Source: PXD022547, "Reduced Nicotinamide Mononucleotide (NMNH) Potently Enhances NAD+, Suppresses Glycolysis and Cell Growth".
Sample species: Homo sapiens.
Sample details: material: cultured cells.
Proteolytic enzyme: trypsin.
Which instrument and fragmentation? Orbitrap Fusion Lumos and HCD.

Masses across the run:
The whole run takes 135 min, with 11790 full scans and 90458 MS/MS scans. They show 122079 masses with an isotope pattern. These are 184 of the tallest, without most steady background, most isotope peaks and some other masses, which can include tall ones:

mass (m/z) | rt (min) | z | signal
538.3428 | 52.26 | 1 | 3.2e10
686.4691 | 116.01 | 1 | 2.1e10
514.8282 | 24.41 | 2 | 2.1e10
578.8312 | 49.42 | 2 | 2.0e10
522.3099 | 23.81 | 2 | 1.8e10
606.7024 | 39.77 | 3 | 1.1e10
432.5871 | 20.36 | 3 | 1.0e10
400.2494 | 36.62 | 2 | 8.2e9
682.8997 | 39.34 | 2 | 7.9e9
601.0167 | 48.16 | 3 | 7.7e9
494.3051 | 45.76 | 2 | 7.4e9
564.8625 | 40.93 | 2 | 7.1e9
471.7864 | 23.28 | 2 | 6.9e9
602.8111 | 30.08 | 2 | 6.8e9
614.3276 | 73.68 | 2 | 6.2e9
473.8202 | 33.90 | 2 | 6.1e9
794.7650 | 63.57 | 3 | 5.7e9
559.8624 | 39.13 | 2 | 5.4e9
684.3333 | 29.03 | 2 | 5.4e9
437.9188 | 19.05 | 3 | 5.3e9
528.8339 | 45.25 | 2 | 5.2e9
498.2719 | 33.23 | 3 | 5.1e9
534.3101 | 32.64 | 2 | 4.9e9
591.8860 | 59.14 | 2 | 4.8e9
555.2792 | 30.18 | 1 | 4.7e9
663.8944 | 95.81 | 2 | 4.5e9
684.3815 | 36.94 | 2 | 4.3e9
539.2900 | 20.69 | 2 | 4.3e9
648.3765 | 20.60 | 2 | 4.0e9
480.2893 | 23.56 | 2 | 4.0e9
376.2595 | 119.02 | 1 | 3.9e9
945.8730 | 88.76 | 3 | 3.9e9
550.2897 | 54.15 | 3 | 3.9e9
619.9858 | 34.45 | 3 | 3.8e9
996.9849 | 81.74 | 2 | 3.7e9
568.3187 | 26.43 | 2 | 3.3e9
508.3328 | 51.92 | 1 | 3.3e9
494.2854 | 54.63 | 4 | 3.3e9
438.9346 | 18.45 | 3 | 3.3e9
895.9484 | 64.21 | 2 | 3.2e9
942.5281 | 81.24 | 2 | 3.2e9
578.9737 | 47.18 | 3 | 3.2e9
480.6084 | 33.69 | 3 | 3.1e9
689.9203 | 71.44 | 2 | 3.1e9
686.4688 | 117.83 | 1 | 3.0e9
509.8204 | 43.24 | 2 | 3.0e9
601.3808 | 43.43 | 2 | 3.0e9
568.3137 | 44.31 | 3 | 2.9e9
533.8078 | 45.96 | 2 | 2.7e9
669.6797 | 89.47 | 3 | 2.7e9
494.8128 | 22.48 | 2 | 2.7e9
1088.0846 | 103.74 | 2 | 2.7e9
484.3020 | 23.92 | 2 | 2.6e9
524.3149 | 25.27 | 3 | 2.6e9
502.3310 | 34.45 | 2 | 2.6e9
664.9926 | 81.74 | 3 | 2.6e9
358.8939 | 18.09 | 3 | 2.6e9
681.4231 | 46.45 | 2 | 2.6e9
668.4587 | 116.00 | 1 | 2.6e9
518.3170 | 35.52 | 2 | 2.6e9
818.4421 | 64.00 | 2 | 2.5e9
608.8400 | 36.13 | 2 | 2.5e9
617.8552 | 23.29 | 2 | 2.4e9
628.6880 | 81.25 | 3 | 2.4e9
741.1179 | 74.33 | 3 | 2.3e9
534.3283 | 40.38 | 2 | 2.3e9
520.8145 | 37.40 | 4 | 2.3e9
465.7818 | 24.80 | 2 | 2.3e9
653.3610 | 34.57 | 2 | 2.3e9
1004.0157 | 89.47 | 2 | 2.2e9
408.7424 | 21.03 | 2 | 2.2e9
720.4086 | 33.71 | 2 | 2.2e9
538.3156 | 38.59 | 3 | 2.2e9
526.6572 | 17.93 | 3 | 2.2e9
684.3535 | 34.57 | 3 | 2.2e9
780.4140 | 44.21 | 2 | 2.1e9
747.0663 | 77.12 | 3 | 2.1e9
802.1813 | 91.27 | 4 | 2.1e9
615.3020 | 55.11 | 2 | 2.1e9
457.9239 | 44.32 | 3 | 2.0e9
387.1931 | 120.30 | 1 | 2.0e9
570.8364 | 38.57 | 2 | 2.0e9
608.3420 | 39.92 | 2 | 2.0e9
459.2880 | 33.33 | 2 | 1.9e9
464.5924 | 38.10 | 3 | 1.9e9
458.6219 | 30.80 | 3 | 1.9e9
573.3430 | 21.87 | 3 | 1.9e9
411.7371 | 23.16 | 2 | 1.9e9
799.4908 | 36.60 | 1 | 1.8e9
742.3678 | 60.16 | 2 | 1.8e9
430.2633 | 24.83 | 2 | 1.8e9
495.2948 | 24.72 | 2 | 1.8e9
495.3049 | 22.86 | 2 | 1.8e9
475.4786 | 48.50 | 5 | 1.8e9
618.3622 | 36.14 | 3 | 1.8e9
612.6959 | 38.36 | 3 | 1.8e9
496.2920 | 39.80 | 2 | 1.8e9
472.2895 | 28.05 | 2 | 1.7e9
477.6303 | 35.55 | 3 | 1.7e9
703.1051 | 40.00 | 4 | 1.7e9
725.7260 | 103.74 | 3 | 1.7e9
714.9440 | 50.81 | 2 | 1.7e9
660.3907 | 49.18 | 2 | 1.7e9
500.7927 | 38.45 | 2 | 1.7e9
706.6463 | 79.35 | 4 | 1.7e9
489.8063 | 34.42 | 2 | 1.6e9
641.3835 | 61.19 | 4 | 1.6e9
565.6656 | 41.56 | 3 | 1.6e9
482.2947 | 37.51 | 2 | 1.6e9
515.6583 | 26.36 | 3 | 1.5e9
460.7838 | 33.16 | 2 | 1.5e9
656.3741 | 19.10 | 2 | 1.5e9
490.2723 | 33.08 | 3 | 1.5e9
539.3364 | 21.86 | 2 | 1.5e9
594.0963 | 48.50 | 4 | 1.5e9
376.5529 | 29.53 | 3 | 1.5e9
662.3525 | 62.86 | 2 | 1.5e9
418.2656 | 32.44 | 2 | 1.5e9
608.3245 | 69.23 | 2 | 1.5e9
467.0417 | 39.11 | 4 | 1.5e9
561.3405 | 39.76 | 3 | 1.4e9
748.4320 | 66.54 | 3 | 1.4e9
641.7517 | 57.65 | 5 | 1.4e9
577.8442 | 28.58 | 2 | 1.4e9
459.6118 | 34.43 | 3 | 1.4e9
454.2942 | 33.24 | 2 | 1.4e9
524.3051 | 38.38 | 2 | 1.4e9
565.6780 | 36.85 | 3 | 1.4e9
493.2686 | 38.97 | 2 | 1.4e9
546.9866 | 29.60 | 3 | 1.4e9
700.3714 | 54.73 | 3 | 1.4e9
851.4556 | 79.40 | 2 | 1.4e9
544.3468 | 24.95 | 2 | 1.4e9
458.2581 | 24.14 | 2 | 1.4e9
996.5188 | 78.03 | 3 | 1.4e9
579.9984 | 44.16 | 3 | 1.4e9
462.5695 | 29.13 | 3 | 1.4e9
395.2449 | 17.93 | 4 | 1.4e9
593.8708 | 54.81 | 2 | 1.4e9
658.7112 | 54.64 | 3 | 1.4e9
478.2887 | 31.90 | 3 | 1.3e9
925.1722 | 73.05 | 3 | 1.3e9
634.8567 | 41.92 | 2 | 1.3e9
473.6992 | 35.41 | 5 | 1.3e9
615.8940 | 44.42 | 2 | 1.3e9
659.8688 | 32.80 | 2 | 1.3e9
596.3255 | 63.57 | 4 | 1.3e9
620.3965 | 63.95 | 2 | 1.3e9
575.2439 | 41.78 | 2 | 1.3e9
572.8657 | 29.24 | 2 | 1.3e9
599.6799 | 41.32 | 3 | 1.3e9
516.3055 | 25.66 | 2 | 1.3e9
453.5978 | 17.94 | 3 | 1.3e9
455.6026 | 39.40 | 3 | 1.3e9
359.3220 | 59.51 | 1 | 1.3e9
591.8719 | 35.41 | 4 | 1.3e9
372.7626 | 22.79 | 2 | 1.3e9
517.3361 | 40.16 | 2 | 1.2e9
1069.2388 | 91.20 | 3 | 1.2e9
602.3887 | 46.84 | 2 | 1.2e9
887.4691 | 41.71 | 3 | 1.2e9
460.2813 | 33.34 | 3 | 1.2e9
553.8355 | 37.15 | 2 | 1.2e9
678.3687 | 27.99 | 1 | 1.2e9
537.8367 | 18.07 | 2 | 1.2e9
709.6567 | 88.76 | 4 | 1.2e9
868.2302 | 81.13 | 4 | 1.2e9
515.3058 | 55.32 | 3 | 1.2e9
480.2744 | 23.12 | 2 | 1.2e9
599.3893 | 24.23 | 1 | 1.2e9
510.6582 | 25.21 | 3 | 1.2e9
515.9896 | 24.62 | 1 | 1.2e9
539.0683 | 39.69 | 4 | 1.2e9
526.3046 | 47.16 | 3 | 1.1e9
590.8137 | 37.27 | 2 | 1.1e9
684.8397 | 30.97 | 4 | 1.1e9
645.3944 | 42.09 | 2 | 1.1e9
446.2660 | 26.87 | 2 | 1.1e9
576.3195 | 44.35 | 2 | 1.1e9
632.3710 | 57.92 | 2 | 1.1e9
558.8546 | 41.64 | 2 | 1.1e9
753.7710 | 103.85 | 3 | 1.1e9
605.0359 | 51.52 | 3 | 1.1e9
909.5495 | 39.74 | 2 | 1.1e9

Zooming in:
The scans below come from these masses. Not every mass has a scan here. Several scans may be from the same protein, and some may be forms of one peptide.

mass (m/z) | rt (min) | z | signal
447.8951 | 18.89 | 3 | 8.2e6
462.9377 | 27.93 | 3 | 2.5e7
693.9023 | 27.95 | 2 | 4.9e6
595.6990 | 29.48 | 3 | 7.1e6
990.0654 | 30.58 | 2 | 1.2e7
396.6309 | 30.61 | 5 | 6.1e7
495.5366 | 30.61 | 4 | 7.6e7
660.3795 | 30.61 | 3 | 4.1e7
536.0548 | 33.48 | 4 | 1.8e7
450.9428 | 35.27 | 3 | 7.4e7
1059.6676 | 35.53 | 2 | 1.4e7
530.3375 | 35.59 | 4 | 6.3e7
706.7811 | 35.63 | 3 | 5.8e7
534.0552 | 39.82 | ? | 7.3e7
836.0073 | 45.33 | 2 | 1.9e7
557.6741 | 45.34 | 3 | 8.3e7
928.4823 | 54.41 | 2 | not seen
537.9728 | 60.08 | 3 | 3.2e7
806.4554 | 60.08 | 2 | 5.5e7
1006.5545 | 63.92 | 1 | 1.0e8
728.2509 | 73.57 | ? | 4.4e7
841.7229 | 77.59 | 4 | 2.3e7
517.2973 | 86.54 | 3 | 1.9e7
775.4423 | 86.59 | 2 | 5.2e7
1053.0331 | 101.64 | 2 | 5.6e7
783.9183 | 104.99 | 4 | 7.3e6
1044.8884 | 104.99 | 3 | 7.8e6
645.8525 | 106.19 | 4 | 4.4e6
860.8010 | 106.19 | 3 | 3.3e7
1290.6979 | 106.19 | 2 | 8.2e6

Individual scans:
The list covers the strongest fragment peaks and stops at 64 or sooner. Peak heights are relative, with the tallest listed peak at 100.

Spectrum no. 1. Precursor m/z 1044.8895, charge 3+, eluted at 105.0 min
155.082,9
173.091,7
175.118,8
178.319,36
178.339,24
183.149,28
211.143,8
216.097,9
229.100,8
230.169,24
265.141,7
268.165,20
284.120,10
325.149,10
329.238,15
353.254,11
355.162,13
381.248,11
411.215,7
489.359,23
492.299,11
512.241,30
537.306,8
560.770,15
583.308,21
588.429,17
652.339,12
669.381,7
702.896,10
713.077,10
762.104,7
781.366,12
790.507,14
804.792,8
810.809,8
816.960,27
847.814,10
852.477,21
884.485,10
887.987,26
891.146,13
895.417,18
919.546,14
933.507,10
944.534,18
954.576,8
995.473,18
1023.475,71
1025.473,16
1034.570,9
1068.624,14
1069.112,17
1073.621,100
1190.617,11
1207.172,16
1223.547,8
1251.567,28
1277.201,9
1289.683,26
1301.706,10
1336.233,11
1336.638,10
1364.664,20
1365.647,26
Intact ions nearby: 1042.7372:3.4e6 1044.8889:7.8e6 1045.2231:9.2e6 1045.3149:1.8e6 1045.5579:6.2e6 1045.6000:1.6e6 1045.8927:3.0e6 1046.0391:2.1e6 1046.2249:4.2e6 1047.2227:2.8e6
Plausible peptides:
1. [TMT6plex]-VYC[Carbamidomethyl]ENQPMLPIGLSDIPGEAMVK[TMT6plex]L, probability 0.99
Protein: Casein kinase II subunit beta (CSNK2B, P67870)
Identified fragments: 1073.621 y8, 1023.475 b6, 1251.567 b8, 230.169 whole tag, 489.359 y2, 583.308 internal PIGLSD, 1364.664 b9, 268.165 internal PIG, 895.417 b5, 588.429 y3, 329.238 b1, 790.507 y5, 919.546 y6, 355.162 internal PGEA, 781.366 b4, 652.339 b3, 381.248 internal LPIG, 492.299 b2

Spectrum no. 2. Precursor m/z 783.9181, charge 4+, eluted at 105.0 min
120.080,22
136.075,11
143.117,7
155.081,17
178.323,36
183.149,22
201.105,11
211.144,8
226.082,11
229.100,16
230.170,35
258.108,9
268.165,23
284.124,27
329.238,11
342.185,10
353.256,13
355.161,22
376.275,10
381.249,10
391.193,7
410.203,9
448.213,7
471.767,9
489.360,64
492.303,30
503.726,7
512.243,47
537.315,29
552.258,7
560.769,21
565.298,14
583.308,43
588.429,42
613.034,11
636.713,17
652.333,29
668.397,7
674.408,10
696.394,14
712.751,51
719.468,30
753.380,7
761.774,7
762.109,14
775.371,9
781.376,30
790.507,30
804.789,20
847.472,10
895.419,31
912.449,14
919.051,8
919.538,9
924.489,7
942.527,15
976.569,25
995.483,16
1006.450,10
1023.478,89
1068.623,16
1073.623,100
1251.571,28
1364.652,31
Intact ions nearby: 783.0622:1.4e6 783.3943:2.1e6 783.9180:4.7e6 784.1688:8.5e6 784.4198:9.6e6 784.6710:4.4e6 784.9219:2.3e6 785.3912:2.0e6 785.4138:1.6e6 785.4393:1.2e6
The same neutral mass as scan 1, at another charge and at about the same time. Recurring here: that scan's b5, b6, b8, b9, y2, y3, y5 and y8.
Plausible peptides:
1. [TMT6plex]-VYC[Carbamidomethyl]ENQPMLPIGLSDIPGEAMVK[TMT6plex]L, probability 0.99
Protein: Casein kinase II subunit beta (CSNK2B, P67870)
Identified fragments: 1073.623 y8, 1023.478 b6, 489.360 y2, 583.308 internal PIGLSD, 588.429 y3, 230.170 whole tag, 1364.652 b9, 895.419 b5, 790.507 y5, 719.468 y4, 492.303 b2, 781.376 b4, 652.333 b3, 537.315 y8²⁺, 1251.571 b8, 284.124 internal PGE, 976.569 y7, 268.165 internal PIG, 355.161 internal PGEA, 183.149 internal LP-CO, 155.081 internal PG, 229.100 internal PM, 995.483 a6, 201.105 internal PM-CO, 136.075 immonium Y, 329.238 b1, 342.185 internal PML, 381.249 internal LPIG, 1006.450 b6-NH3, 258.108 internal GEA, 211.144 internal LP, 753.380 a4

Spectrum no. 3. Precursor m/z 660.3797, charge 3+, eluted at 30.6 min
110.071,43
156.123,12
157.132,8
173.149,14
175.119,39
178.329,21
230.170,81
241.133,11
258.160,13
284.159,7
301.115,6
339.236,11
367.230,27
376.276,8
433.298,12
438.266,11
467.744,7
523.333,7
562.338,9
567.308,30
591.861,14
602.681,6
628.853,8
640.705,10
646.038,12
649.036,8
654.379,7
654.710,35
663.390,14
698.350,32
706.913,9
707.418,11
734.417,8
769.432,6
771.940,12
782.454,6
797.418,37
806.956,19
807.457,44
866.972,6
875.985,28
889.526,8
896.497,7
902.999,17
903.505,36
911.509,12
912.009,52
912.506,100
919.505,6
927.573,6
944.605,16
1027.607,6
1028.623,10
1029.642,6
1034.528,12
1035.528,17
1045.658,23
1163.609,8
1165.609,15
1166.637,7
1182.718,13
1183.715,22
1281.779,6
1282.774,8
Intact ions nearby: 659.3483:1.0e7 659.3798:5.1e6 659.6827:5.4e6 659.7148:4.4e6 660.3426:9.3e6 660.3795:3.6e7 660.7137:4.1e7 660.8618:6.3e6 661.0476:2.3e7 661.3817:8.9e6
Plausible peptides:
1. [TMT6plex]-HAEMVHTGLK[TMT6plex]LER, probability 0.99
Protein: Adenylyl cyclase-associated protein 1 (CAP1, Q01518)
Identified fragments: 230.170 whole tag, 110.071 immonium H, 175.119 y1, 797.418 b5, 654.710 prec-NH3³⁺, 698.350 b4, 567.308 b3, 367.230 b1, 1045.658 y7, 806.956 y12²⁺, 1035.528 b7, 944.605 y6, 591.861 y8²⁺, 1182.718 y8, 707.418 y10²⁺ 13C, 438.266 b2, 339.236 a1, 1028.623 y7-NH3, 706.913 y10²⁺, 1282.774 y9 13C, 654.379 prec-H2O³⁺, 523.333 y7²⁺, 467.744 b6²⁺, 284.159 b3²⁺, 927.573 y6-NH3, 1281.779 y9

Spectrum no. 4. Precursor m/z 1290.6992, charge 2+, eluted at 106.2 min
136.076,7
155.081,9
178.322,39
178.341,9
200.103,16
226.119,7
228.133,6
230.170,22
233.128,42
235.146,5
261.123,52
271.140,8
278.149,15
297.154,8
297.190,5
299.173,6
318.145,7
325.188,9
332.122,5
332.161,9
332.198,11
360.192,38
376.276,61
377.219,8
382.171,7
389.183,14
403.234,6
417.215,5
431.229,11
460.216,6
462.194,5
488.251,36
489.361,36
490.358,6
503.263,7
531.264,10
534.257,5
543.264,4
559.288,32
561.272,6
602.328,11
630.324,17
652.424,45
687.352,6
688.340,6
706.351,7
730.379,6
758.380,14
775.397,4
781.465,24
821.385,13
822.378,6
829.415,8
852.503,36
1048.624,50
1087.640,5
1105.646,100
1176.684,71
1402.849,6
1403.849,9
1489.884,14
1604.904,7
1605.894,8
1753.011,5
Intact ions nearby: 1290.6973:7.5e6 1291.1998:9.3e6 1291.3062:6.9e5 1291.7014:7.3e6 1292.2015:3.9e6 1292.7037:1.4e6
Plausible peptides:
1. AGAAPYVQAFDSLLAGPVAEYLK[TMT6plex], probability 0.99
Protein: Adenylyl cyclase-associated protein 1 (CAP1, Q01518)
Identified fragments: 1105.646 y8, 1176.684 y9, 376.276 y1, 261.123 internal PY, 1048.624 y7, 652.424 y3, 233.128 internal PY-CO, 360.192 internal PYV, 852.503 y5, 489.361 y2, 488.251 internal PYVQ, 559.288 internal PYVQA, 781.465 y4, 230.170 whole tag, 630.324 b7, 200.103 b3, 1489.884 y12, 758.380 b8, 602.328 a7, 431.229 internal APYV, 332.161 internal APY, 155.081 internal GP, 325.188 internal AGPV, 1403.849 y11 13C, 829.415 b9, 271.140 b4, 1605.894 y13 13C, 297.154 internal GAAP, 136.076 immonium Y, 226.119 internal AGP, 1604.904 y13, 228.133 internal VQ, 1402.849 y11, 299.173 internal VQA, 1087.640 y8-H2O

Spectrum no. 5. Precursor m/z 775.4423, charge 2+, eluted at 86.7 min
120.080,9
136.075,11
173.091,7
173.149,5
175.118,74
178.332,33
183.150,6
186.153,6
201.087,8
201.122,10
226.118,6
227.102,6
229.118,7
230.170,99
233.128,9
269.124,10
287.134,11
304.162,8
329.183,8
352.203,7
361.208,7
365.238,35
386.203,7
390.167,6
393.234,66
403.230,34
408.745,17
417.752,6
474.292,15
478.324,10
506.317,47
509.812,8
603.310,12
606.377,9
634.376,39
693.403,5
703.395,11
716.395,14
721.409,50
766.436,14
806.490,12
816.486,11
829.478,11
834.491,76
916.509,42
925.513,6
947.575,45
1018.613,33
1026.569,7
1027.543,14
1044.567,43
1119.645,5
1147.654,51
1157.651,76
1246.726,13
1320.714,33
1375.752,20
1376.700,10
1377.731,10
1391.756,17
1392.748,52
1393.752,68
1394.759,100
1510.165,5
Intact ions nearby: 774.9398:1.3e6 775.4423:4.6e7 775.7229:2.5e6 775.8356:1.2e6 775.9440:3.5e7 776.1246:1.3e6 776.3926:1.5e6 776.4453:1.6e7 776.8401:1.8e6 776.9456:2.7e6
Plausible peptides:
1. [TMT6plex]-YLQSLLAEVER, probability 0.99
Protein: Luc7-like protein 3 (LUC7L3, O95232)
Identified fragments: 230.170 whole tag, 834.491 b5, 1157.651 y10, 175.118 y1, 393.234 b1, 1147.654 b8, 721.409 b4, 506.317 b2, 947.575 b6, 1044.567 y9, 916.509 y8, 634.376 b3, 365.238 a1, 403.230 y3, 1018.613 b7, 716.395 y6, 1027.543 y9-NH3, 766.436 prec-H2O²⁺, 1246.726 b9, 603.310 y5, 136.075 immonium Y, 816.486 b5-H2O, 703.395 b4-H2O, 287.134 y2-NH3, 829.478 y7, 478.324 a2, 201.122 internal SL, 606.377 a3, 329.183 internal LQS, 201.087 internal AE, 304.162 y2, 386.203 y3-NH3, 229.118 internal EV, 173.091 internal AE-CO

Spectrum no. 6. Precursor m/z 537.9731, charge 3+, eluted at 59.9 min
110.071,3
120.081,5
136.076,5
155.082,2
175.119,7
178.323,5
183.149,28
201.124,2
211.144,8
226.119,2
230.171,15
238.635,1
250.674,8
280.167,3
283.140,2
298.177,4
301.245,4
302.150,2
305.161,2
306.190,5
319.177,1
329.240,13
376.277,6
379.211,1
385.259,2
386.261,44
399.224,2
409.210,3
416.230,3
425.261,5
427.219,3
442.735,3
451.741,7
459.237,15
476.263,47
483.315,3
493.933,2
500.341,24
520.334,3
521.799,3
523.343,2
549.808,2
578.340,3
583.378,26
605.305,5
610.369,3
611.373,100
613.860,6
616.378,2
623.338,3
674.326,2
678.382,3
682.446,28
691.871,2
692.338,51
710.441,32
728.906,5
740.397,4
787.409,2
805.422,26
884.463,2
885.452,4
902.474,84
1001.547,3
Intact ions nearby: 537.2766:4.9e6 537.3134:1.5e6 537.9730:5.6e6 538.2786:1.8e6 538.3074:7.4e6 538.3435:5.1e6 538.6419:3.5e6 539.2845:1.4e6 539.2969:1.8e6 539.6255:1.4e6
Plausible peptides:
1. [TMT6plex]-VGPQVPLSEPGFR, probability 0.99
Protein: Epidermal growth factor receptor kinase substrate 8-like protein 2 (EPS8L2, Q9H6S3)
Identified fragments: 611.373 b4, 902.474 y8, 692.338 y6, 476.263 y4, 386.261 b2, 710.441 b5, 682.446 a5, 183.149 internal PL-CO, 583.378 a4, 805.422 y7, 230.171 whole tag, 459.237 y4-NH3, 329.240 b1, 211.144 internal PL, 175.119 y1, 451.741 y8²⁺, 120.081 immonium F, 605.305 y5, 301.245 a1, 885.452 y8-NH3, 298.177 internal PLS, 427.219 internal PLSE, 483.315 b3, 280.167 internal PLS-H2O, 442.735 y8-H2O²⁺, 1001.547 y9, 884.463 y8-H2O, 302.150 internal PGF, 787.409 y7-H2O, 674.326 y6-H2O, 226.119 internal PQ, 155.082 internal GP, 201.124 internal LS, 283.140 internal GPQ, 305.161 y2-NH3, 379.211 y3, 238.635 y4²⁺

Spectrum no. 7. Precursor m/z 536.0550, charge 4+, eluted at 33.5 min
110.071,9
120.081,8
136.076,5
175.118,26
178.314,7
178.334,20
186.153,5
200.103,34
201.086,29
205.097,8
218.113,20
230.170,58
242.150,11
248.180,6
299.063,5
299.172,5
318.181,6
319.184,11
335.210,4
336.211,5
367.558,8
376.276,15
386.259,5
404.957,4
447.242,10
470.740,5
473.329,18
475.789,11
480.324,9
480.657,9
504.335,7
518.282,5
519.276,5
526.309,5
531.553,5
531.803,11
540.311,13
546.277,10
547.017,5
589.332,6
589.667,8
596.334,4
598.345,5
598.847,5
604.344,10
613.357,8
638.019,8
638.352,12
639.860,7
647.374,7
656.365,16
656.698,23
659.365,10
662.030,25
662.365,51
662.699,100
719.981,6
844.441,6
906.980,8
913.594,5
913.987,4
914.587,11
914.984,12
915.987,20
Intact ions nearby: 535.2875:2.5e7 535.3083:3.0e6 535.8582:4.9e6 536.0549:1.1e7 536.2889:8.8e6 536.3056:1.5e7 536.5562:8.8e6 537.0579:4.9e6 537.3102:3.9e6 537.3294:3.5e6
Plausible peptides:
1. [TMT6plex]-FK[TMT6plex]SEEQAMK[TMT6plex]AER, probability 0.98
Protein: RNA-binding protein 12B (RBM12B, Q8IXT5)
Identified fragments: 230.170 whole tag, 175.118 y1, 656.698 b11³⁺ 13C, 656.365 b11³⁺, 540.311 b5²⁺, 531.803 y7²⁺, 475.789 b4²⁺, 604.344 b6²⁺, 120.081 immonium F, 589.667 b9³⁺, 613.357 b10³⁺, 639.860 b7²⁺, 531.553 prec-H2O⁴⁺

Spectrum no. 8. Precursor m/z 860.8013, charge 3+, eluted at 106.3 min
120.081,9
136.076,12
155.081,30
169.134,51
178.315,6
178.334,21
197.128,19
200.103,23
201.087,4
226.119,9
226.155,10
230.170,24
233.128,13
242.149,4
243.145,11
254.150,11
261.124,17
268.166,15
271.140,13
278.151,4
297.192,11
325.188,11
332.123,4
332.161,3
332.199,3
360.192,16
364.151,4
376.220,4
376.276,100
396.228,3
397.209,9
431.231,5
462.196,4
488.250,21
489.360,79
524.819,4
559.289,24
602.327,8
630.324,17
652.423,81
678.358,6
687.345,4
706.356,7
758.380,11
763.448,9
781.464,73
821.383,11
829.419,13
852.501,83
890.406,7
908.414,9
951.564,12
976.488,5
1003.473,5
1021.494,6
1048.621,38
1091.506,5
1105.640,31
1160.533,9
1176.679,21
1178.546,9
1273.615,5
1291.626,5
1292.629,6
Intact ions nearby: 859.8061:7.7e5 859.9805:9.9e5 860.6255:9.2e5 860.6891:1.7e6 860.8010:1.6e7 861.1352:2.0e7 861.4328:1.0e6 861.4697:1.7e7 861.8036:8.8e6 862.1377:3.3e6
The same neutral mass as scan 4, at another charge and at about the same time. Shared peaks include scan 4's y1, y2, y3, y4, y5, y7, y8 and y9.
Plausible peptides:
1. AGAAPYVQAFDSLLAGPVAEYLK[TMT6plex], probability 0.99
Protein: Adenylyl cyclase-associated protein 1 (CAP1, Q01518)
Identified fragments: 376.276 y1, 852.501 y5, 652.423 y3, 489.360 y2, 781.464 y4, 169.134 internal PV-CO, 1048.621 y7, 1105.640 y8, 155.081 internal GP, 230.170 whole tag, 559.289 internal PYVQA, 200.103 b3, 488.250 internal PYVQ, 1176.679 y9, 197.128 internal PV, 261.124 internal PY, 630.324 b7, 360.192 internal PYV, 268.166 internal PVA, 829.419 b9, 271.140 b4, 233.128 internal PY-CO, 136.076 immonium Y, 951.564 y6, 254.150 internal GPV, 243.145 a4, 325.188 internal AGPV, 758.380 b8, 226.119 internal AGP, 1160.533 b12-H2O, 397.209 internal PVAE, 763.448 y4-H2O, 1178.546 b12, 120.081 immonium F, 602.327 a7, 706.356 internal PYVQAF, 1292.629 b13 13C, 1291.626 b13, 1273.615 b13-H2O, 1091.506 b11, 976.488 b10, 431.231 internal APYV, 201.087 internal AE, 462.196 internal QAFD, 364.151 internal AEY, 242.149 internal LAG, 524.819 y7²⁺, 332.161 internal APY

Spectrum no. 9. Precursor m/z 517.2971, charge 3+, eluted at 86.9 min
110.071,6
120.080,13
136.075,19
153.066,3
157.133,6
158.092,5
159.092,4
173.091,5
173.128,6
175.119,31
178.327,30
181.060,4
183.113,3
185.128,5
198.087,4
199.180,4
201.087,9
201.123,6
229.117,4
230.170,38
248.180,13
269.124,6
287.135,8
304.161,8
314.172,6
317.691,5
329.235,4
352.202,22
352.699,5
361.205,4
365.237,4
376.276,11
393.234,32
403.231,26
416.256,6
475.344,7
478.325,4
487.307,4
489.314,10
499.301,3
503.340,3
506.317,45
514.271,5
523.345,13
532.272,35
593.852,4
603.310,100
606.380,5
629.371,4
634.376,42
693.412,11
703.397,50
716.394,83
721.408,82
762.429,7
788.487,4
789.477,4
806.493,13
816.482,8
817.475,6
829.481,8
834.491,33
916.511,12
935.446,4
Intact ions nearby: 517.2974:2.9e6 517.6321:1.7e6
Same neutral mass as scan 5, at another charge and at about the same time. Recurring here: scan 5's b5, y1, y2, y3, y5, y6, y7 and y8.
Plausible peptides:
1. [TMT6plex]-YLQSLLAEVER, probability 0.99
Protein: Luc7-like protein 3 (LUC7L3, O95232)
Identified fragments: 603.310 y5, 716.394 y6, 721.408 b4, 703.397 b4-H2O, 506.317 b2, 634.376 b3, 230.170 whole tag, 532.272 y4, 834.491 b5, 393.234 b1, 175.119 y1, 403.231 y3, 136.075 immonium Y, 806.493 a5, 916.511 y8, 693.412 a4, 201.087 internal AE, 304.161 y2, 829.481 y7, 816.482 b5-H2O, 287.135 y2-NH3, 173.128 internal SL-CO, 201.123 internal SL, 314.172 internal LAE, 157.133 internal LA-CO, 185.128 internal LA, 606.380 a3, 173.091 internal AE-CO, 158.092 y1-NH3, 365.237 a1, 478.325 a2, 229.117 internal EV, 183.113 internal SL-H2O

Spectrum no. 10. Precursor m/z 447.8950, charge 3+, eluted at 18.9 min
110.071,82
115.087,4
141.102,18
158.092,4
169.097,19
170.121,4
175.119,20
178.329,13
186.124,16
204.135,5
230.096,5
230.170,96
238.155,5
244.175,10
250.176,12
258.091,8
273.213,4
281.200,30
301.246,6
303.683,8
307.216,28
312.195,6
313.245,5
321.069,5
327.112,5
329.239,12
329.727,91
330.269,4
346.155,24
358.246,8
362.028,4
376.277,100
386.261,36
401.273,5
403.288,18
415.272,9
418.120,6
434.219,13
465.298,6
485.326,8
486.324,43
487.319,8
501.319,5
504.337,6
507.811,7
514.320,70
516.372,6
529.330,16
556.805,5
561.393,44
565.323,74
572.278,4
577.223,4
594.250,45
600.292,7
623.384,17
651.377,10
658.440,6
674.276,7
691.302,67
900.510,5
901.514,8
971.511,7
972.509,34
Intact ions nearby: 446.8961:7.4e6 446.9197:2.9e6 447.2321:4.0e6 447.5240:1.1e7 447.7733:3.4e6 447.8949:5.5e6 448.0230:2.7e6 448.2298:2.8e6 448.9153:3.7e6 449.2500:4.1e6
Plausible peptides:
1. [TMT6plex]-VGQHPC[Carbamidomethyl]C[Carbamidomethyl]VR, probability 0.99
Protein: Membrane-associated tyrosine- and threonine-specific cdc2-inhibitory kinase (PKMYT1, Q99640)
Identified fragments: 230.170 whole tag, 110.071 immonium H, 514.320 b3, 691.302 y5, 594.250 y4, 486.324 a3, 386.261 b2, 346.155 y5²⁺, 175.119 y1, 623.384 a4, 434.219 y3, 329.239 b1, 651.377 b4, 674.276 y5-NH3, 301.246 a1, 418.120 internal PC[Carbamidomethyl]C[Carbamidomethyl], 158.092 y1-NH3, 577.223 y4-NH3

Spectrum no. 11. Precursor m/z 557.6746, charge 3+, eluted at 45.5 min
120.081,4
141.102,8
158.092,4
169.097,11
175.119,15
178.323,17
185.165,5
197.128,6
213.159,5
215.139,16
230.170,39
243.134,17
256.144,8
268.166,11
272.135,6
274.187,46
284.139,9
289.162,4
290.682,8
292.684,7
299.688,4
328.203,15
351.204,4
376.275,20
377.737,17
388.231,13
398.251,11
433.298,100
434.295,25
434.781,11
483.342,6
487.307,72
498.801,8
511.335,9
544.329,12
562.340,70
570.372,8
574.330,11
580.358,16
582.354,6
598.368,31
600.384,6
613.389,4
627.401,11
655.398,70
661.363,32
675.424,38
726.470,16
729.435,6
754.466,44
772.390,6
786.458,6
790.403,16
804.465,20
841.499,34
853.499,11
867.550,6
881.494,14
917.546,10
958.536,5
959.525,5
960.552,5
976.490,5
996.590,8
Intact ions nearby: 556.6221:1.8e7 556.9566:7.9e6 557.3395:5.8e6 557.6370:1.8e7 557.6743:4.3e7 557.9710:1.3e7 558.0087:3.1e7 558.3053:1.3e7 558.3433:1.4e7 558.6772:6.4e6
Plausible peptides:
1. K[TMT6plex]EPAVLELEGK[TMT6plex], probability 0.95
2. [TMT6plex]-KEPAVLELEGK[TMT6plex], probability 0.05
Positional isomers that this scan does not fully resolve.
Protein: Adenylyl cyclase-associated protein 1 (CAP1, Q01518)
Identified fragments, assuming the first: 433.298 y2, 487.307 b2, 655.398 b4, 562.340 y3, 754.466 b5, 230.170 whole tag, 675.424 y4, 376.275 y1, 804.465 y5, 377.737 b5²⁺, 243.134 internal LE, 215.139 internal LE-CO, 726.470 a5, 328.203 b4²⁺, 544.329 y8²⁺, 268.166 internal PAV, 627.401 a4, 169.097 internal PA, 917.546 y6, 498.801 b7²⁺, 141.102 internal PA-CO, 996.590 b7, 292.684 b3²⁺, 867.550 b6, 786.458 y5-H2O, 185.165 internal VL-CO, 213.159 internal VL

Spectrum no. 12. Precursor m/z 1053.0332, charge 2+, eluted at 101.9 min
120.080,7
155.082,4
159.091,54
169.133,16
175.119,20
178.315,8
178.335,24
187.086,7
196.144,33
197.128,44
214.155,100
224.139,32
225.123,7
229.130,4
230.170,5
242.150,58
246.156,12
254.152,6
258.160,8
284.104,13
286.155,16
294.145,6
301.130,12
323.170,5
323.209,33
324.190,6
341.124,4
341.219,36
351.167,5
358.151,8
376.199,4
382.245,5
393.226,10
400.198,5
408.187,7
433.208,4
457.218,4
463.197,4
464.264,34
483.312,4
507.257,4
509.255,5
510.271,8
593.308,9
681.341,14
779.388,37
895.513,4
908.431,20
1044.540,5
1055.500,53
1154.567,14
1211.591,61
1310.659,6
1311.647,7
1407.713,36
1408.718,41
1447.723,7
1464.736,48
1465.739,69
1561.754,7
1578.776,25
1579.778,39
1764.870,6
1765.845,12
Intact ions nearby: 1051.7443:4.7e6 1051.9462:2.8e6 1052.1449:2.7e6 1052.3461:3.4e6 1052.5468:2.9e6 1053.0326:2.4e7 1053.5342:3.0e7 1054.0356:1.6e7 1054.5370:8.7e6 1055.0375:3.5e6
Plausible peptides: no peptide assigned

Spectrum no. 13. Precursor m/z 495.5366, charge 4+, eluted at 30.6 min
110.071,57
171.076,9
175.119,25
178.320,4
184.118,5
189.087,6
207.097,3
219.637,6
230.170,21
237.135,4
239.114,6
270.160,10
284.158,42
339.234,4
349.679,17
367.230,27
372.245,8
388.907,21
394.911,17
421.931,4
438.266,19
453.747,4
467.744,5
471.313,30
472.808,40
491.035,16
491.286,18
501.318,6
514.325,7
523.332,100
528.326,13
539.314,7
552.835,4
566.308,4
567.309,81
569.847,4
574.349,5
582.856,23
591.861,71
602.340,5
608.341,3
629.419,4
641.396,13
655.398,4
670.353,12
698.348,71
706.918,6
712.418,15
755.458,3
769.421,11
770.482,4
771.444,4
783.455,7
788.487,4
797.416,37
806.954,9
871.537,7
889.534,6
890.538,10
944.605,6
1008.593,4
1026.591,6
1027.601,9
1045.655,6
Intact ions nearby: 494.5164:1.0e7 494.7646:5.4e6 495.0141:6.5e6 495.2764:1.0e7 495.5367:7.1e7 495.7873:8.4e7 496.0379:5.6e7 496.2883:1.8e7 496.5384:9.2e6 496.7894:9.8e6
Same neutral mass as scan 3, in a different charge state and at about the same time. Shared peaks include that scan's b6²⁺, y1, y6, y7, y7²⁺, y8²⁺, y10²⁺ and y12²⁺.
Plausible peptides:
1. [TMT6plex]-HAEMVHTGLK[TMT6plex]LER, probability 0.99
Protein: Adenylyl cyclase-associated protein 1 (CAP1, Q01518)
Identified fragments: 523.332 y7²⁺, 567.309 b3, 591.861 y8²⁺, 698.348 b4, 110.071 immonium H, 284.158 b3²⁺, 472.808 y6²⁺, 797.416 b5, 367.230 b1, 175.119 y1, 582.856 y8-H2O²⁺, 230.170 whole tag, 438.266 b2, 491.286 prec-NH3⁴⁺, 349.679 b4²⁺, 394.911 y8³⁺, 491.035 prec-H2O⁴⁺, 641.396 y9²⁺, 670.353 a4, 769.421 a5, 806.954 y12²⁺, 539.314 a3, 514.325 y7-H2O²⁺, 1045.655 y7, 239.114 internal HT, 706.918 y10²⁺, 944.605 y6, 219.637 b2²⁺, 184.118 b1²⁺, 602.340 b12³⁺, 467.744 b6²⁺, 629.419 internal TGLK[TMT6plex], 339.234 a1, 237.135 internal VH, 771.444 y11²⁺

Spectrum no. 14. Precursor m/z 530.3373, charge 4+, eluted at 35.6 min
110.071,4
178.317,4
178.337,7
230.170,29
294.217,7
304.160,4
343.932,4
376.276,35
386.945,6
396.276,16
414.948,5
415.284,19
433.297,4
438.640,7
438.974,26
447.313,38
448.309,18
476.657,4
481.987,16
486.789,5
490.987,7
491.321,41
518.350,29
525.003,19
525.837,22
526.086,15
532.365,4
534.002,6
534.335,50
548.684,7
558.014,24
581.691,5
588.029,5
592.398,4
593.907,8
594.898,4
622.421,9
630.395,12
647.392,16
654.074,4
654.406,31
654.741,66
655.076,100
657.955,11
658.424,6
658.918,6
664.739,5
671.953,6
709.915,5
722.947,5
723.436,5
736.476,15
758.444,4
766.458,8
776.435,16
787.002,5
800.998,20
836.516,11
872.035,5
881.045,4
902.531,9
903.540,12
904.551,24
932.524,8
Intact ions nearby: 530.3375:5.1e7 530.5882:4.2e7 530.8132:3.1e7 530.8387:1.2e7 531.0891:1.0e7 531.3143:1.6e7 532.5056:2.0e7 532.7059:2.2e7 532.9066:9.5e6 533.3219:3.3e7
Plausible peptides:
1. [TMT6plex]-K[TMT6plex]IK[TMT6plex]EGVEEAAK[TMT6plex], probability 0.99
Protein: Mitochondrial import inner membrane translocase subunit TIM44 (TIMM44, O43615)
Identified fragments: 534.335 b8³⁺, 491.321 b7³⁺, 447.313 y2, 376.276 y1, 518.350 y3, 230.170 whole tag, 558.014 b9³⁺, 525.837 prec-H2O⁴⁺, 800.998 b8²⁺, 415.284 b5³⁺, 448.309 b6³⁺, 396.276 b4³⁺, 647.392 y4, 776.435 y5, 526.086 prec-NH3⁴⁺, 736.476 b7²⁺, 836.516 b9²⁺, 622.421 b5²⁺, 766.458 y10²⁺, 932.524 y7, 593.907 b4²⁺, 294.217 b1²⁺, 671.953 b6²⁺, 581.691 b10³⁺, 872.035 b10²⁺, 709.915 y9²⁺

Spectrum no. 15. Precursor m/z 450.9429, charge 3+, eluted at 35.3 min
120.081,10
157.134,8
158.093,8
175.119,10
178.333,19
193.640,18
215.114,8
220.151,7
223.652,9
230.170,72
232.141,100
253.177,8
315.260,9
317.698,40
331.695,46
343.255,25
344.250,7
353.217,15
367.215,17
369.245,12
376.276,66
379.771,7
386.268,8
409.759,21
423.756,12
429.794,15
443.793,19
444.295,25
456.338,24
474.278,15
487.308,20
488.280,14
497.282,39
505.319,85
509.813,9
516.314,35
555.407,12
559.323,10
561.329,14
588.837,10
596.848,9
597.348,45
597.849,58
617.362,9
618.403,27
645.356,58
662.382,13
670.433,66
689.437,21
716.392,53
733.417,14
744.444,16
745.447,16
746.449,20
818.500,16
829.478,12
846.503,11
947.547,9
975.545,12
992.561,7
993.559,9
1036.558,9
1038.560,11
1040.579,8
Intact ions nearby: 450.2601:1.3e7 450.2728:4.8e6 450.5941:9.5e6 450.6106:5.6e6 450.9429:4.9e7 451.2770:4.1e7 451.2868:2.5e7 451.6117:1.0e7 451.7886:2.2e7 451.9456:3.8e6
Plausible peptides:
1. [TMT6plex]-RFEALEK[TMT6plex], probability 0.95
Protein: Glutathione S-transferase Mu 3 (GSTM3, P21266)
Identified fragments: 505.319 y2, 230.170 whole tag, 376.276 y1, 645.356 b3-NH3, 716.392 b4-NH3, 331.695 b3²⁺, 516.314 b2-NH3, 618.403 y3, 689.437 y4, 487.308 y2-H2O, 193.640 b1²⁺, 367.215 b4²⁺, 474.278 y6-H2O²⁺, 488.280 b6²⁺, 733.417 b4, 662.382 b3, 975.545 b6, 423.756 b5²⁺, 829.478 b5-NH3, 846.503 b5, 120.081 immonium F, 947.547 y6-H2O, 386.268 b1

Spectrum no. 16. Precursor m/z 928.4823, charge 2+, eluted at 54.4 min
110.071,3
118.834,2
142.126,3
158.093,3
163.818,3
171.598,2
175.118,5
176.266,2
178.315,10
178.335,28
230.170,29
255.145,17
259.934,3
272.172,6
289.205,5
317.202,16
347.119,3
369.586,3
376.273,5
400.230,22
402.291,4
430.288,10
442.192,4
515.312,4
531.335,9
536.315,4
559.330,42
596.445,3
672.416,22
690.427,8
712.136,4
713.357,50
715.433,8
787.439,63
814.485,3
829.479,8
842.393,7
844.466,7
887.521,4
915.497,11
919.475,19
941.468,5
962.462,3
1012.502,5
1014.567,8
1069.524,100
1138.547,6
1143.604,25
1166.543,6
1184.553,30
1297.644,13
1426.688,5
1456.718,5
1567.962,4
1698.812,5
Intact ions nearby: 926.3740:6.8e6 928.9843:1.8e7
Plausible peptides:
1. [TMT6plex]-SLELN[Deamidated]GAVEPSEGAPR, probability 0.99
Protein: Striatin-4 (STRN4, Q9NRL3)
Identified fragments: 1069.524 y11, 787.439 b5, 713.357 y7, 559.330 b3, 1184.553 y12, 230.170 whole tag, 1143.604 b9, 672.416 b4, 400.230 y4, 919.475 prec-H2O²⁺, 255.145 y2-NH3, 317.202 b1, 1297.644 y13, 915.497 b7, 430.288 b2, 531.335 a3, 1014.567 b8, 844.466 b6, 842.393 y8, 272.172 y2, 1166.543 y12-H2O, 175.118 y1, 1426.688 y14, 1456.718 b12, 1012.502 y10, 941.468 y9, 289.205 a1, 442.192 internal PSEGA, 402.291 a2, 158.093 y1-NH3

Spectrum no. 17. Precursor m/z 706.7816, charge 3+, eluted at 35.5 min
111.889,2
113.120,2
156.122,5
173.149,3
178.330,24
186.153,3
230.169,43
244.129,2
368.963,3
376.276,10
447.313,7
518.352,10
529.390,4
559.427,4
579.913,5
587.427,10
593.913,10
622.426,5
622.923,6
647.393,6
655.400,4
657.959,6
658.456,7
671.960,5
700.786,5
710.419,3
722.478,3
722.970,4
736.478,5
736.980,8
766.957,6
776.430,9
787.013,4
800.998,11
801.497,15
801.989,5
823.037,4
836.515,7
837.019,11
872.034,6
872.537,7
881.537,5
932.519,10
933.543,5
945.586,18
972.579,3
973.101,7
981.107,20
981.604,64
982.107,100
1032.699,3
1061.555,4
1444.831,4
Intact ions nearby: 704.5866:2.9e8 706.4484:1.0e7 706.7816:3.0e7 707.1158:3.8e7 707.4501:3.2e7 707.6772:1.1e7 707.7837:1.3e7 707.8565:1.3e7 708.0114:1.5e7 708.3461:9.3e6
The same neutral mass as scan 14, at another charge and at about the same time. Recurring here: scan 14's b9²⁺, b10²⁺, y1, y2, y3, y4, y5 and y7.
Plausible peptides:
1. [TMT6plex]-K[TMT6plex]IK[TMT6plex]EGVEEAAK[TMT6plex], probability 0.99
Protein: Mitochondrial import inner membrane translocase subunit TIM44 (TIMM44, O43615)
Identified fragments: 230.169 whole tag, 801.497 b8²⁺ 13C, 800.998 b8²⁺, 837.019 b9²⁺ 13C, 376.276 y1, 932.519 y7, 518.352 y3, 587.427 b1, 593.913 b4²⁺, 776.430 y5, 736.980 b7²⁺ 13C, 872.537 b10²⁺ 13C, 447.313 y2, 836.515 b9²⁺, 647.393 y4, 872.034 b10²⁺, 622.923 b5²⁺ 13C, 736.478 b7²⁺, 622.426 b5²⁺, 700.786 prec-H2O³⁺, 671.960 b6²⁺, 1061.555 y8, 529.390 b3²⁺, 559.427 a1

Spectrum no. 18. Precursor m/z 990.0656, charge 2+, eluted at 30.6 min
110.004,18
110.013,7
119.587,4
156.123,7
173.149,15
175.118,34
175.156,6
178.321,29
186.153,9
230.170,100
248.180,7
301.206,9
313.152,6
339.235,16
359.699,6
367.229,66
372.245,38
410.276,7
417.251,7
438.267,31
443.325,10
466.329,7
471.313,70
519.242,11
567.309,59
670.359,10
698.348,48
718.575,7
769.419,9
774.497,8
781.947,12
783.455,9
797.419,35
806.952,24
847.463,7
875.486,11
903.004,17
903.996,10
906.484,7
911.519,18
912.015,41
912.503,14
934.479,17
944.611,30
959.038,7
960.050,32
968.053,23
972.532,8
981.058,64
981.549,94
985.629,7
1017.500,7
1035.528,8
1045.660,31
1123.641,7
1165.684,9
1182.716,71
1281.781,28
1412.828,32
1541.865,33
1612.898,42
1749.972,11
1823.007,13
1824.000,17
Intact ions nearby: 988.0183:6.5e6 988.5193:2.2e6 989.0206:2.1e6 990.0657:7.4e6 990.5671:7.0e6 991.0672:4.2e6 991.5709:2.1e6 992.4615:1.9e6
The same neutral mass as scan 3, in a different charge state and at about the same time. Shared peaks include that scan's b5, b7, y1, y6, y7, y8, y9 and y12²⁺.
Plausible peptides:
1. [TMT6plex]-HAEMVHTGLK[TMT6plex]LER, probability 0.99
Protein: Adenylyl cyclase-associated protein 1 (CAP1, Q01518)
Identified fragments: 230.170 whole tag, 981.549 prec-NH3²⁺, 1182.716 y8, 367.229 b1, 981.058 prec-H2O²⁺, 567.309 b3, 698.348 b4, 1612.898 y12, 797.419 b5, 175.118 y1, 1541.865 y11, 1412.828 y10, 438.267 b2, 1045.660 y7, 944.611 y6, 1281.781 y9, 806.952 y12²⁺, 934.479 b6, 903.004 b12²⁺, 339.235 a1, 781.947 b10²⁺, 670.359 a4, 769.419 a5, 1165.684 y8-NH3, 774.497 y4, 1035.528 b7, 417.251 y3, 410.276 a2, 906.484 a6, 1017.500 b7-H2O

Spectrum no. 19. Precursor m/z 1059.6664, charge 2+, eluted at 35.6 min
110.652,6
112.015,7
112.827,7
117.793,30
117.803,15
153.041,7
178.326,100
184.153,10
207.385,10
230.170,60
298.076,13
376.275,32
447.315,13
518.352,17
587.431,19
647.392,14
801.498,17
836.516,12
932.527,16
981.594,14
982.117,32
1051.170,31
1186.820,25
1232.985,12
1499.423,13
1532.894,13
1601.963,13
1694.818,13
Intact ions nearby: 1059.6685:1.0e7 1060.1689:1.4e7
Same neutral mass as scan 14, at another charge and at about the same time. The peaks in common include that scan's b9²⁺, y1, y2, y3, y4 and y7.
Plausible peptides:
1. [TMT6plex]-K[TMT6plex]IK[TMT6plex]EGVEEAAK[TMT6plex], probability 0.99
Protein: Mitochondrial import inner membrane translocase subunit TIM44 (TIMM44, O43615)
Identified fragments: 230.170 whole tag, 376.275 y1, 1051.170 prec-NH3²⁺, 1186.820 b4, 587.431 b1, 518.352 y3, 932.527 y7, 647.392 y4, 447.315 y2, 836.516 b9²⁺

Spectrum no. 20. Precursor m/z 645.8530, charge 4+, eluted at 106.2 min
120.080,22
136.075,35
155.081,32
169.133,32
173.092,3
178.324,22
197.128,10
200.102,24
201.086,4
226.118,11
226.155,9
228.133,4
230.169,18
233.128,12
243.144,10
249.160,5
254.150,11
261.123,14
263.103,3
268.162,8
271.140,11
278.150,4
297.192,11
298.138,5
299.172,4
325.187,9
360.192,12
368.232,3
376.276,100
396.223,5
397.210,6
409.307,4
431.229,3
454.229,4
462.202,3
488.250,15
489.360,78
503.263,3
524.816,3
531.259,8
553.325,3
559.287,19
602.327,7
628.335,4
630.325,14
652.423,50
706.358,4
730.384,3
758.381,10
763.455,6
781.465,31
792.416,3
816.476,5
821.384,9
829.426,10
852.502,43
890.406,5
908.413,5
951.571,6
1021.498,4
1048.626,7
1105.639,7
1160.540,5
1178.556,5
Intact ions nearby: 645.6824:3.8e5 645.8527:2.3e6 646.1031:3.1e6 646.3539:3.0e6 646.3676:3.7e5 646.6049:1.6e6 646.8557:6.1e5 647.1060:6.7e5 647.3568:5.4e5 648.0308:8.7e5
The same neutral mass as scan 8, at another charge and at about the same time. Shared peaks include that scan's y2, y3, y4, y5, y6, y7, y7²⁺ and y8.
Plausible peptides:
1. AGAAPYVQAFDSLLAGPVAEYLK[TMT6plex], probability 0.99
Protein: Adenylyl cyclase-associated protein 1 (CAP1, Q01518)
Identified fragments: 376.276 y1, 489.360 y2, 652.423 y3, 852.502 y5, 136.075 immonium Y, 169.133 internal PV-CO, 155.081 internal GP, 781.465 y4, 200.102 b3, 120.080 immonium F, 559.287 internal PYVQA, 230.169 whole tag, 488.250 internal PYVQ, 630.325 b7, 261.123 internal PY, 233.128 internal PY-CO, 360.192 internal PYV, 226.118 internal AGP, 254.150 internal GPV, 271.140 b4, 243.144 a4, 197.128 internal PV, 758.381 b8, 829.426 b9, 325.187 internal AGPV, 531.259 b6, 1105.639 y8, 1048.626 y7, 602.327 a7, 763.455 y4-H2O, 397.210 internal PVAE, 951.571 y6, 1160.540 b12-H2O, 1178.556 b12, 706.358 internal PYVQAF, 299.172 internal VQA, 201.086 internal AE, 228.133 internal VQ, 553.325 y8²⁺, 524.816 y7²⁺, 263.103 internal FD, 431.229 internal APYV, 730.384 a8, 503.263 a6, 173.092 internal AE-CO

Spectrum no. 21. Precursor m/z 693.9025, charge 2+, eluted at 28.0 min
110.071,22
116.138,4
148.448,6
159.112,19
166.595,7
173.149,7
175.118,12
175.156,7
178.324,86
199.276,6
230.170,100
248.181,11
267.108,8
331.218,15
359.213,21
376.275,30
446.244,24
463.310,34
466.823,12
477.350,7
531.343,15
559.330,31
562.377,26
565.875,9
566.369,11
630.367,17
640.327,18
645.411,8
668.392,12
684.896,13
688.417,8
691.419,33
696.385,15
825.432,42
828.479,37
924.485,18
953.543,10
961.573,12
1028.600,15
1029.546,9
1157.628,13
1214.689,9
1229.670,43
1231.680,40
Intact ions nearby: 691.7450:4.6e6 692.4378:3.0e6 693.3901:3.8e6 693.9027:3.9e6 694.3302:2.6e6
Plausible peptides:
1. [TMT6plex]-ESLHEVSK[TMT6plex], probability 0.99
Protein: Mitochondrial import inner membrane translocase subunit TIM44 (TIMM44, O43615)
Identified fragments: 230.170 whole tag, 825.432 b5, 828.479 y5, 463.310 y2, 691.419 y4, 559.330 b3, 376.275 y1, 562.377 y3, 446.244 b2, 110.071 immonium H, 359.213 b1, 331.218 a1, 1028.600 y7, 696.385 b4, 684.896 prec-H2O²⁺, 668.392 a4, 267.108 internal HE

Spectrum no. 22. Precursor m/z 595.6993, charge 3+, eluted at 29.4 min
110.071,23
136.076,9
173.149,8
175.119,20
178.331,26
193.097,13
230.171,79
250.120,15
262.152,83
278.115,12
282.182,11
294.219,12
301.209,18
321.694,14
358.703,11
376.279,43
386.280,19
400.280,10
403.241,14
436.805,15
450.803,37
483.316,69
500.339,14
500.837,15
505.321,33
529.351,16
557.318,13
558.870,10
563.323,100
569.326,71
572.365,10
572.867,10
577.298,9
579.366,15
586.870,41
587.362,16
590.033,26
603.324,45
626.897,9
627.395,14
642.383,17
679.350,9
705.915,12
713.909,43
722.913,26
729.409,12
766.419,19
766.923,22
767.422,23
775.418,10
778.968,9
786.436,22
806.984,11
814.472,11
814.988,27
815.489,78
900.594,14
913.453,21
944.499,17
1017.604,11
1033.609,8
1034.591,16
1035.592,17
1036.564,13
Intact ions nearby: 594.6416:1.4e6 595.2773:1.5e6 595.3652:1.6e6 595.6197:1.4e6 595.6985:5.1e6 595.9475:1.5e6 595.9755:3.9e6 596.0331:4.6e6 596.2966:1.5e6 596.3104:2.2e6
Plausible peptides:
1. [TMT6plex]-K[TMT6plex]LAEVGSHEK[TMT6plex], probability 0.99
Protein: Membrane-associated tyrosine- and threonine-specific cdc2-inhibitory kinase (PKMYT1, Q99640)
Identified fragments: 230.171 whole tag, 376.279 y1, 450.803 b4²⁺, 505.321 y2, 590.033 prec-NH3³⁺, 110.071 immonium H, 786.436 y5, 386.280 b3²⁺, 642.383 y3, 500.837 b5²⁺ 13C, 900.594 b4, 321.694 y3²⁺, 500.339 b5²⁺, 729.409 y4, 294.219 b1²⁺, 572.867 b7²⁺ 13C, 572.365 b7²⁺

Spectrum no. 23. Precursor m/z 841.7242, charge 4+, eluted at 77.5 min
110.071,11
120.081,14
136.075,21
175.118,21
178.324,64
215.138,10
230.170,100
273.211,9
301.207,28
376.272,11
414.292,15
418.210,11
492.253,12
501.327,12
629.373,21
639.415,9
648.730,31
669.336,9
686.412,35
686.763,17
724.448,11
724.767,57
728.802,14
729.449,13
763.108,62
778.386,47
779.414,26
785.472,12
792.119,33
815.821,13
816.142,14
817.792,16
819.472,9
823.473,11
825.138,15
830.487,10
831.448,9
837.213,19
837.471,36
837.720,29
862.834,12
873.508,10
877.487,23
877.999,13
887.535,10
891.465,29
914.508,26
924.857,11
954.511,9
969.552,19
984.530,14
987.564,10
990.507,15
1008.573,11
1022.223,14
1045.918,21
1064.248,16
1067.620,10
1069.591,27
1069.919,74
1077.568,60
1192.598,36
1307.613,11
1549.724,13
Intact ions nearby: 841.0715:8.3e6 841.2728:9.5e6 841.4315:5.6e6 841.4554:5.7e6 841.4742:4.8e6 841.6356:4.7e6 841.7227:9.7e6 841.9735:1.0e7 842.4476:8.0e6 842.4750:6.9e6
Plausible peptides:
1. [TMT6plex]-ALSQGVESVK[TMT6plex]K[TMT6plex]EIDDSVLGQTGPYR, probability 0.99
Protein: Mitochondrial import inner membrane translocase subunit TIM44 (TIMM44, O43615)
Identified fragments: 230.170 whole tag, 763.108 b15³⁺, 1077.568 y10, 724.767 b14³⁺, 778.386 y7, 1192.598 y11, 837.471 prec-NH3⁴⁺, 686.412 b5, 792.119 b16³⁺, 648.730 b12³⁺, 891.465 y8, 837.720 prec-NH3⁴⁺ 13C, 301.207 b1, 914.508 b7, 175.118 y1, 629.373 b4, 136.075 immonium Y, 837.213 prec-H2O⁴⁺, 414.292 b2, 825.138 b17³⁺, 984.530 b8-NH3, 1549.724 y14, 729.449 b10²⁺, 862.834 b18³⁺, 501.327 b3, 785.472 b6, 492.253 y4, 418.210 y3-NH3, 1307.613 y12, 273.211 a1

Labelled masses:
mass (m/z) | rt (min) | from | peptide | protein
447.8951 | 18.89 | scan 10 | [TMT6plex]-VGQHPC[Carbamidomethyl]C[Carbamidomethyl]VR | PKMYT1
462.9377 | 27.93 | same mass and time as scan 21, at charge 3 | [TMT6plex]-ESLHEVSK[TMT6plex] | TIMM44
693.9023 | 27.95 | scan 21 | [TMT6plex]-ESLHEVSK[TMT6plex] | TIMM44
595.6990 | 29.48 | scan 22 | [TMT6plex]-K[TMT6plex]LAEVGSHEK[TMT6plex] | PKMYT1
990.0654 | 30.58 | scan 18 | [TMT6plex]-HAEMVHTGLK[TMT6plex]LER | CAP1
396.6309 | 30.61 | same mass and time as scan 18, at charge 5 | [TMT6plex]-HAEMVHTGLK[TMT6plex]LER | CAP1
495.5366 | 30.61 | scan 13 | [TMT6plex]-HAEMVHTGLK[TMT6plex]LER | CAP1
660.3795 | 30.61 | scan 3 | [TMT6plex]-HAEMVHTGLK[TMT6plex]LER | CAP1
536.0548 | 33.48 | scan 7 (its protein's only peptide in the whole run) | [TMT6plex]-FK[TMT6plex]SEEQAMK[TMT6plex]AER | RBM12B (rests on one peptide)
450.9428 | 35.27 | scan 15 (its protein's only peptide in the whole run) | [TMT6plex]-RFEALEK[TMT6plex] | GSTM3 (rests on one peptide)
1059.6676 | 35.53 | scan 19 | [TMT6plex]-K[TMT6plex]IK[TMT6plex]EGVEEAAK[TMT6plex] | TIMM44
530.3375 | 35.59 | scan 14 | [TMT6plex]-K[TMT6plex]IK[TMT6plex]EGVEEAAK[TMT6plex] | TIMM44
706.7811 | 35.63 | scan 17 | [TMT6plex]-K[TMT6plex]IK[TMT6plex]EGVEEAAK[TMT6plex] | TIMM44
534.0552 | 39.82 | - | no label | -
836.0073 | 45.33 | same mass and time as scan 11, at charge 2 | K[TMT6plex]EPAVLELEGK[TMT6plex] (site uncertain) | CAP1
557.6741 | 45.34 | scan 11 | K[TMT6plex]EPAVLELEGK[TMT6plex] (site uncertain) | CAP1
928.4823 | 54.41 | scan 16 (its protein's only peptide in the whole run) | [TMT6plex]-SLELN[Deamidated]GAVEPSEGAPR | STRN4 (rests on one peptide)
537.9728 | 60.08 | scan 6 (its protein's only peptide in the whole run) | [TMT6plex]-VGPQVPLSEPGFR | EPS8L2 (rests on one peptide)
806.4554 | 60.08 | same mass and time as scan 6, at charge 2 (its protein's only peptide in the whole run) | [TMT6plex]-VGPQVPLSEPGFR | EPS8L2 (rests on one peptide)
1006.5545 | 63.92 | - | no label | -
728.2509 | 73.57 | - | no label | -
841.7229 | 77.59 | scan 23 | [TMT6plex]-ALSQGVESVK[TMT6plex]K[TMT6plex]EIDDSVLGQTGPYR | TIMM44
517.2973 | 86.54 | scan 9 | [TMT6plex]-YLQSLLAEVER | LUC7L3
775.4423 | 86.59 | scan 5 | [TMT6plex]-YLQSLLAEVER | LUC7L3
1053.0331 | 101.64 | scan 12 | no label | -
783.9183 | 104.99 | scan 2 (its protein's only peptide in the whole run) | [TMT6plex]-VYC[Carbamidomethyl]ENQPMLPIGLSDIPGEAMVK[TMT6plex]L | CSNK2B (rests on one peptide)
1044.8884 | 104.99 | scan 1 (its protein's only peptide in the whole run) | [TMT6plex]-VYC[Carbamidomethyl]ENQPMLPIGLSDIPGEAMVK[TMT6plex]L | CSNK2B (rests on one peptide)
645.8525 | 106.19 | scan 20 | AGAAPYVQAFDSLLAGPVAEYLK[TMT6plex] | CAP1
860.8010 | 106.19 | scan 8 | AGAAPYVQAFDSLLAGPVAEYLK[TMT6plex] | CAP1
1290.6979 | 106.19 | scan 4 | AGAAPYVQAFDSLLAGPVAEYLK[TMT6plex] | CAP1

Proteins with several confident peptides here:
- Scans 3, 4, 8, 11, 13, 18 and 20: 3 peptides of Adenylyl cyclase-associated protein 1 (CAP1, Q01518). These scans cover residues 38-60, 72-84 and 317-327 of its 475 residues.
- Scans 10 and 22: 2 peptides of Membrane-associated tyrosine- and threonine-specific cdc2-inhibitory kinase (PKMYT1, Q99640). These scans cover residues 154-172 of its 499 residues.
- Scans 14, 17, 19, 21 and 23: 3 peptides of Mitochondrial import inner membrane translocase subunit TIM44 (TIMM44, O43615). These scans cover residues 131-138, 144-154 and 178-202 of its 452 residues.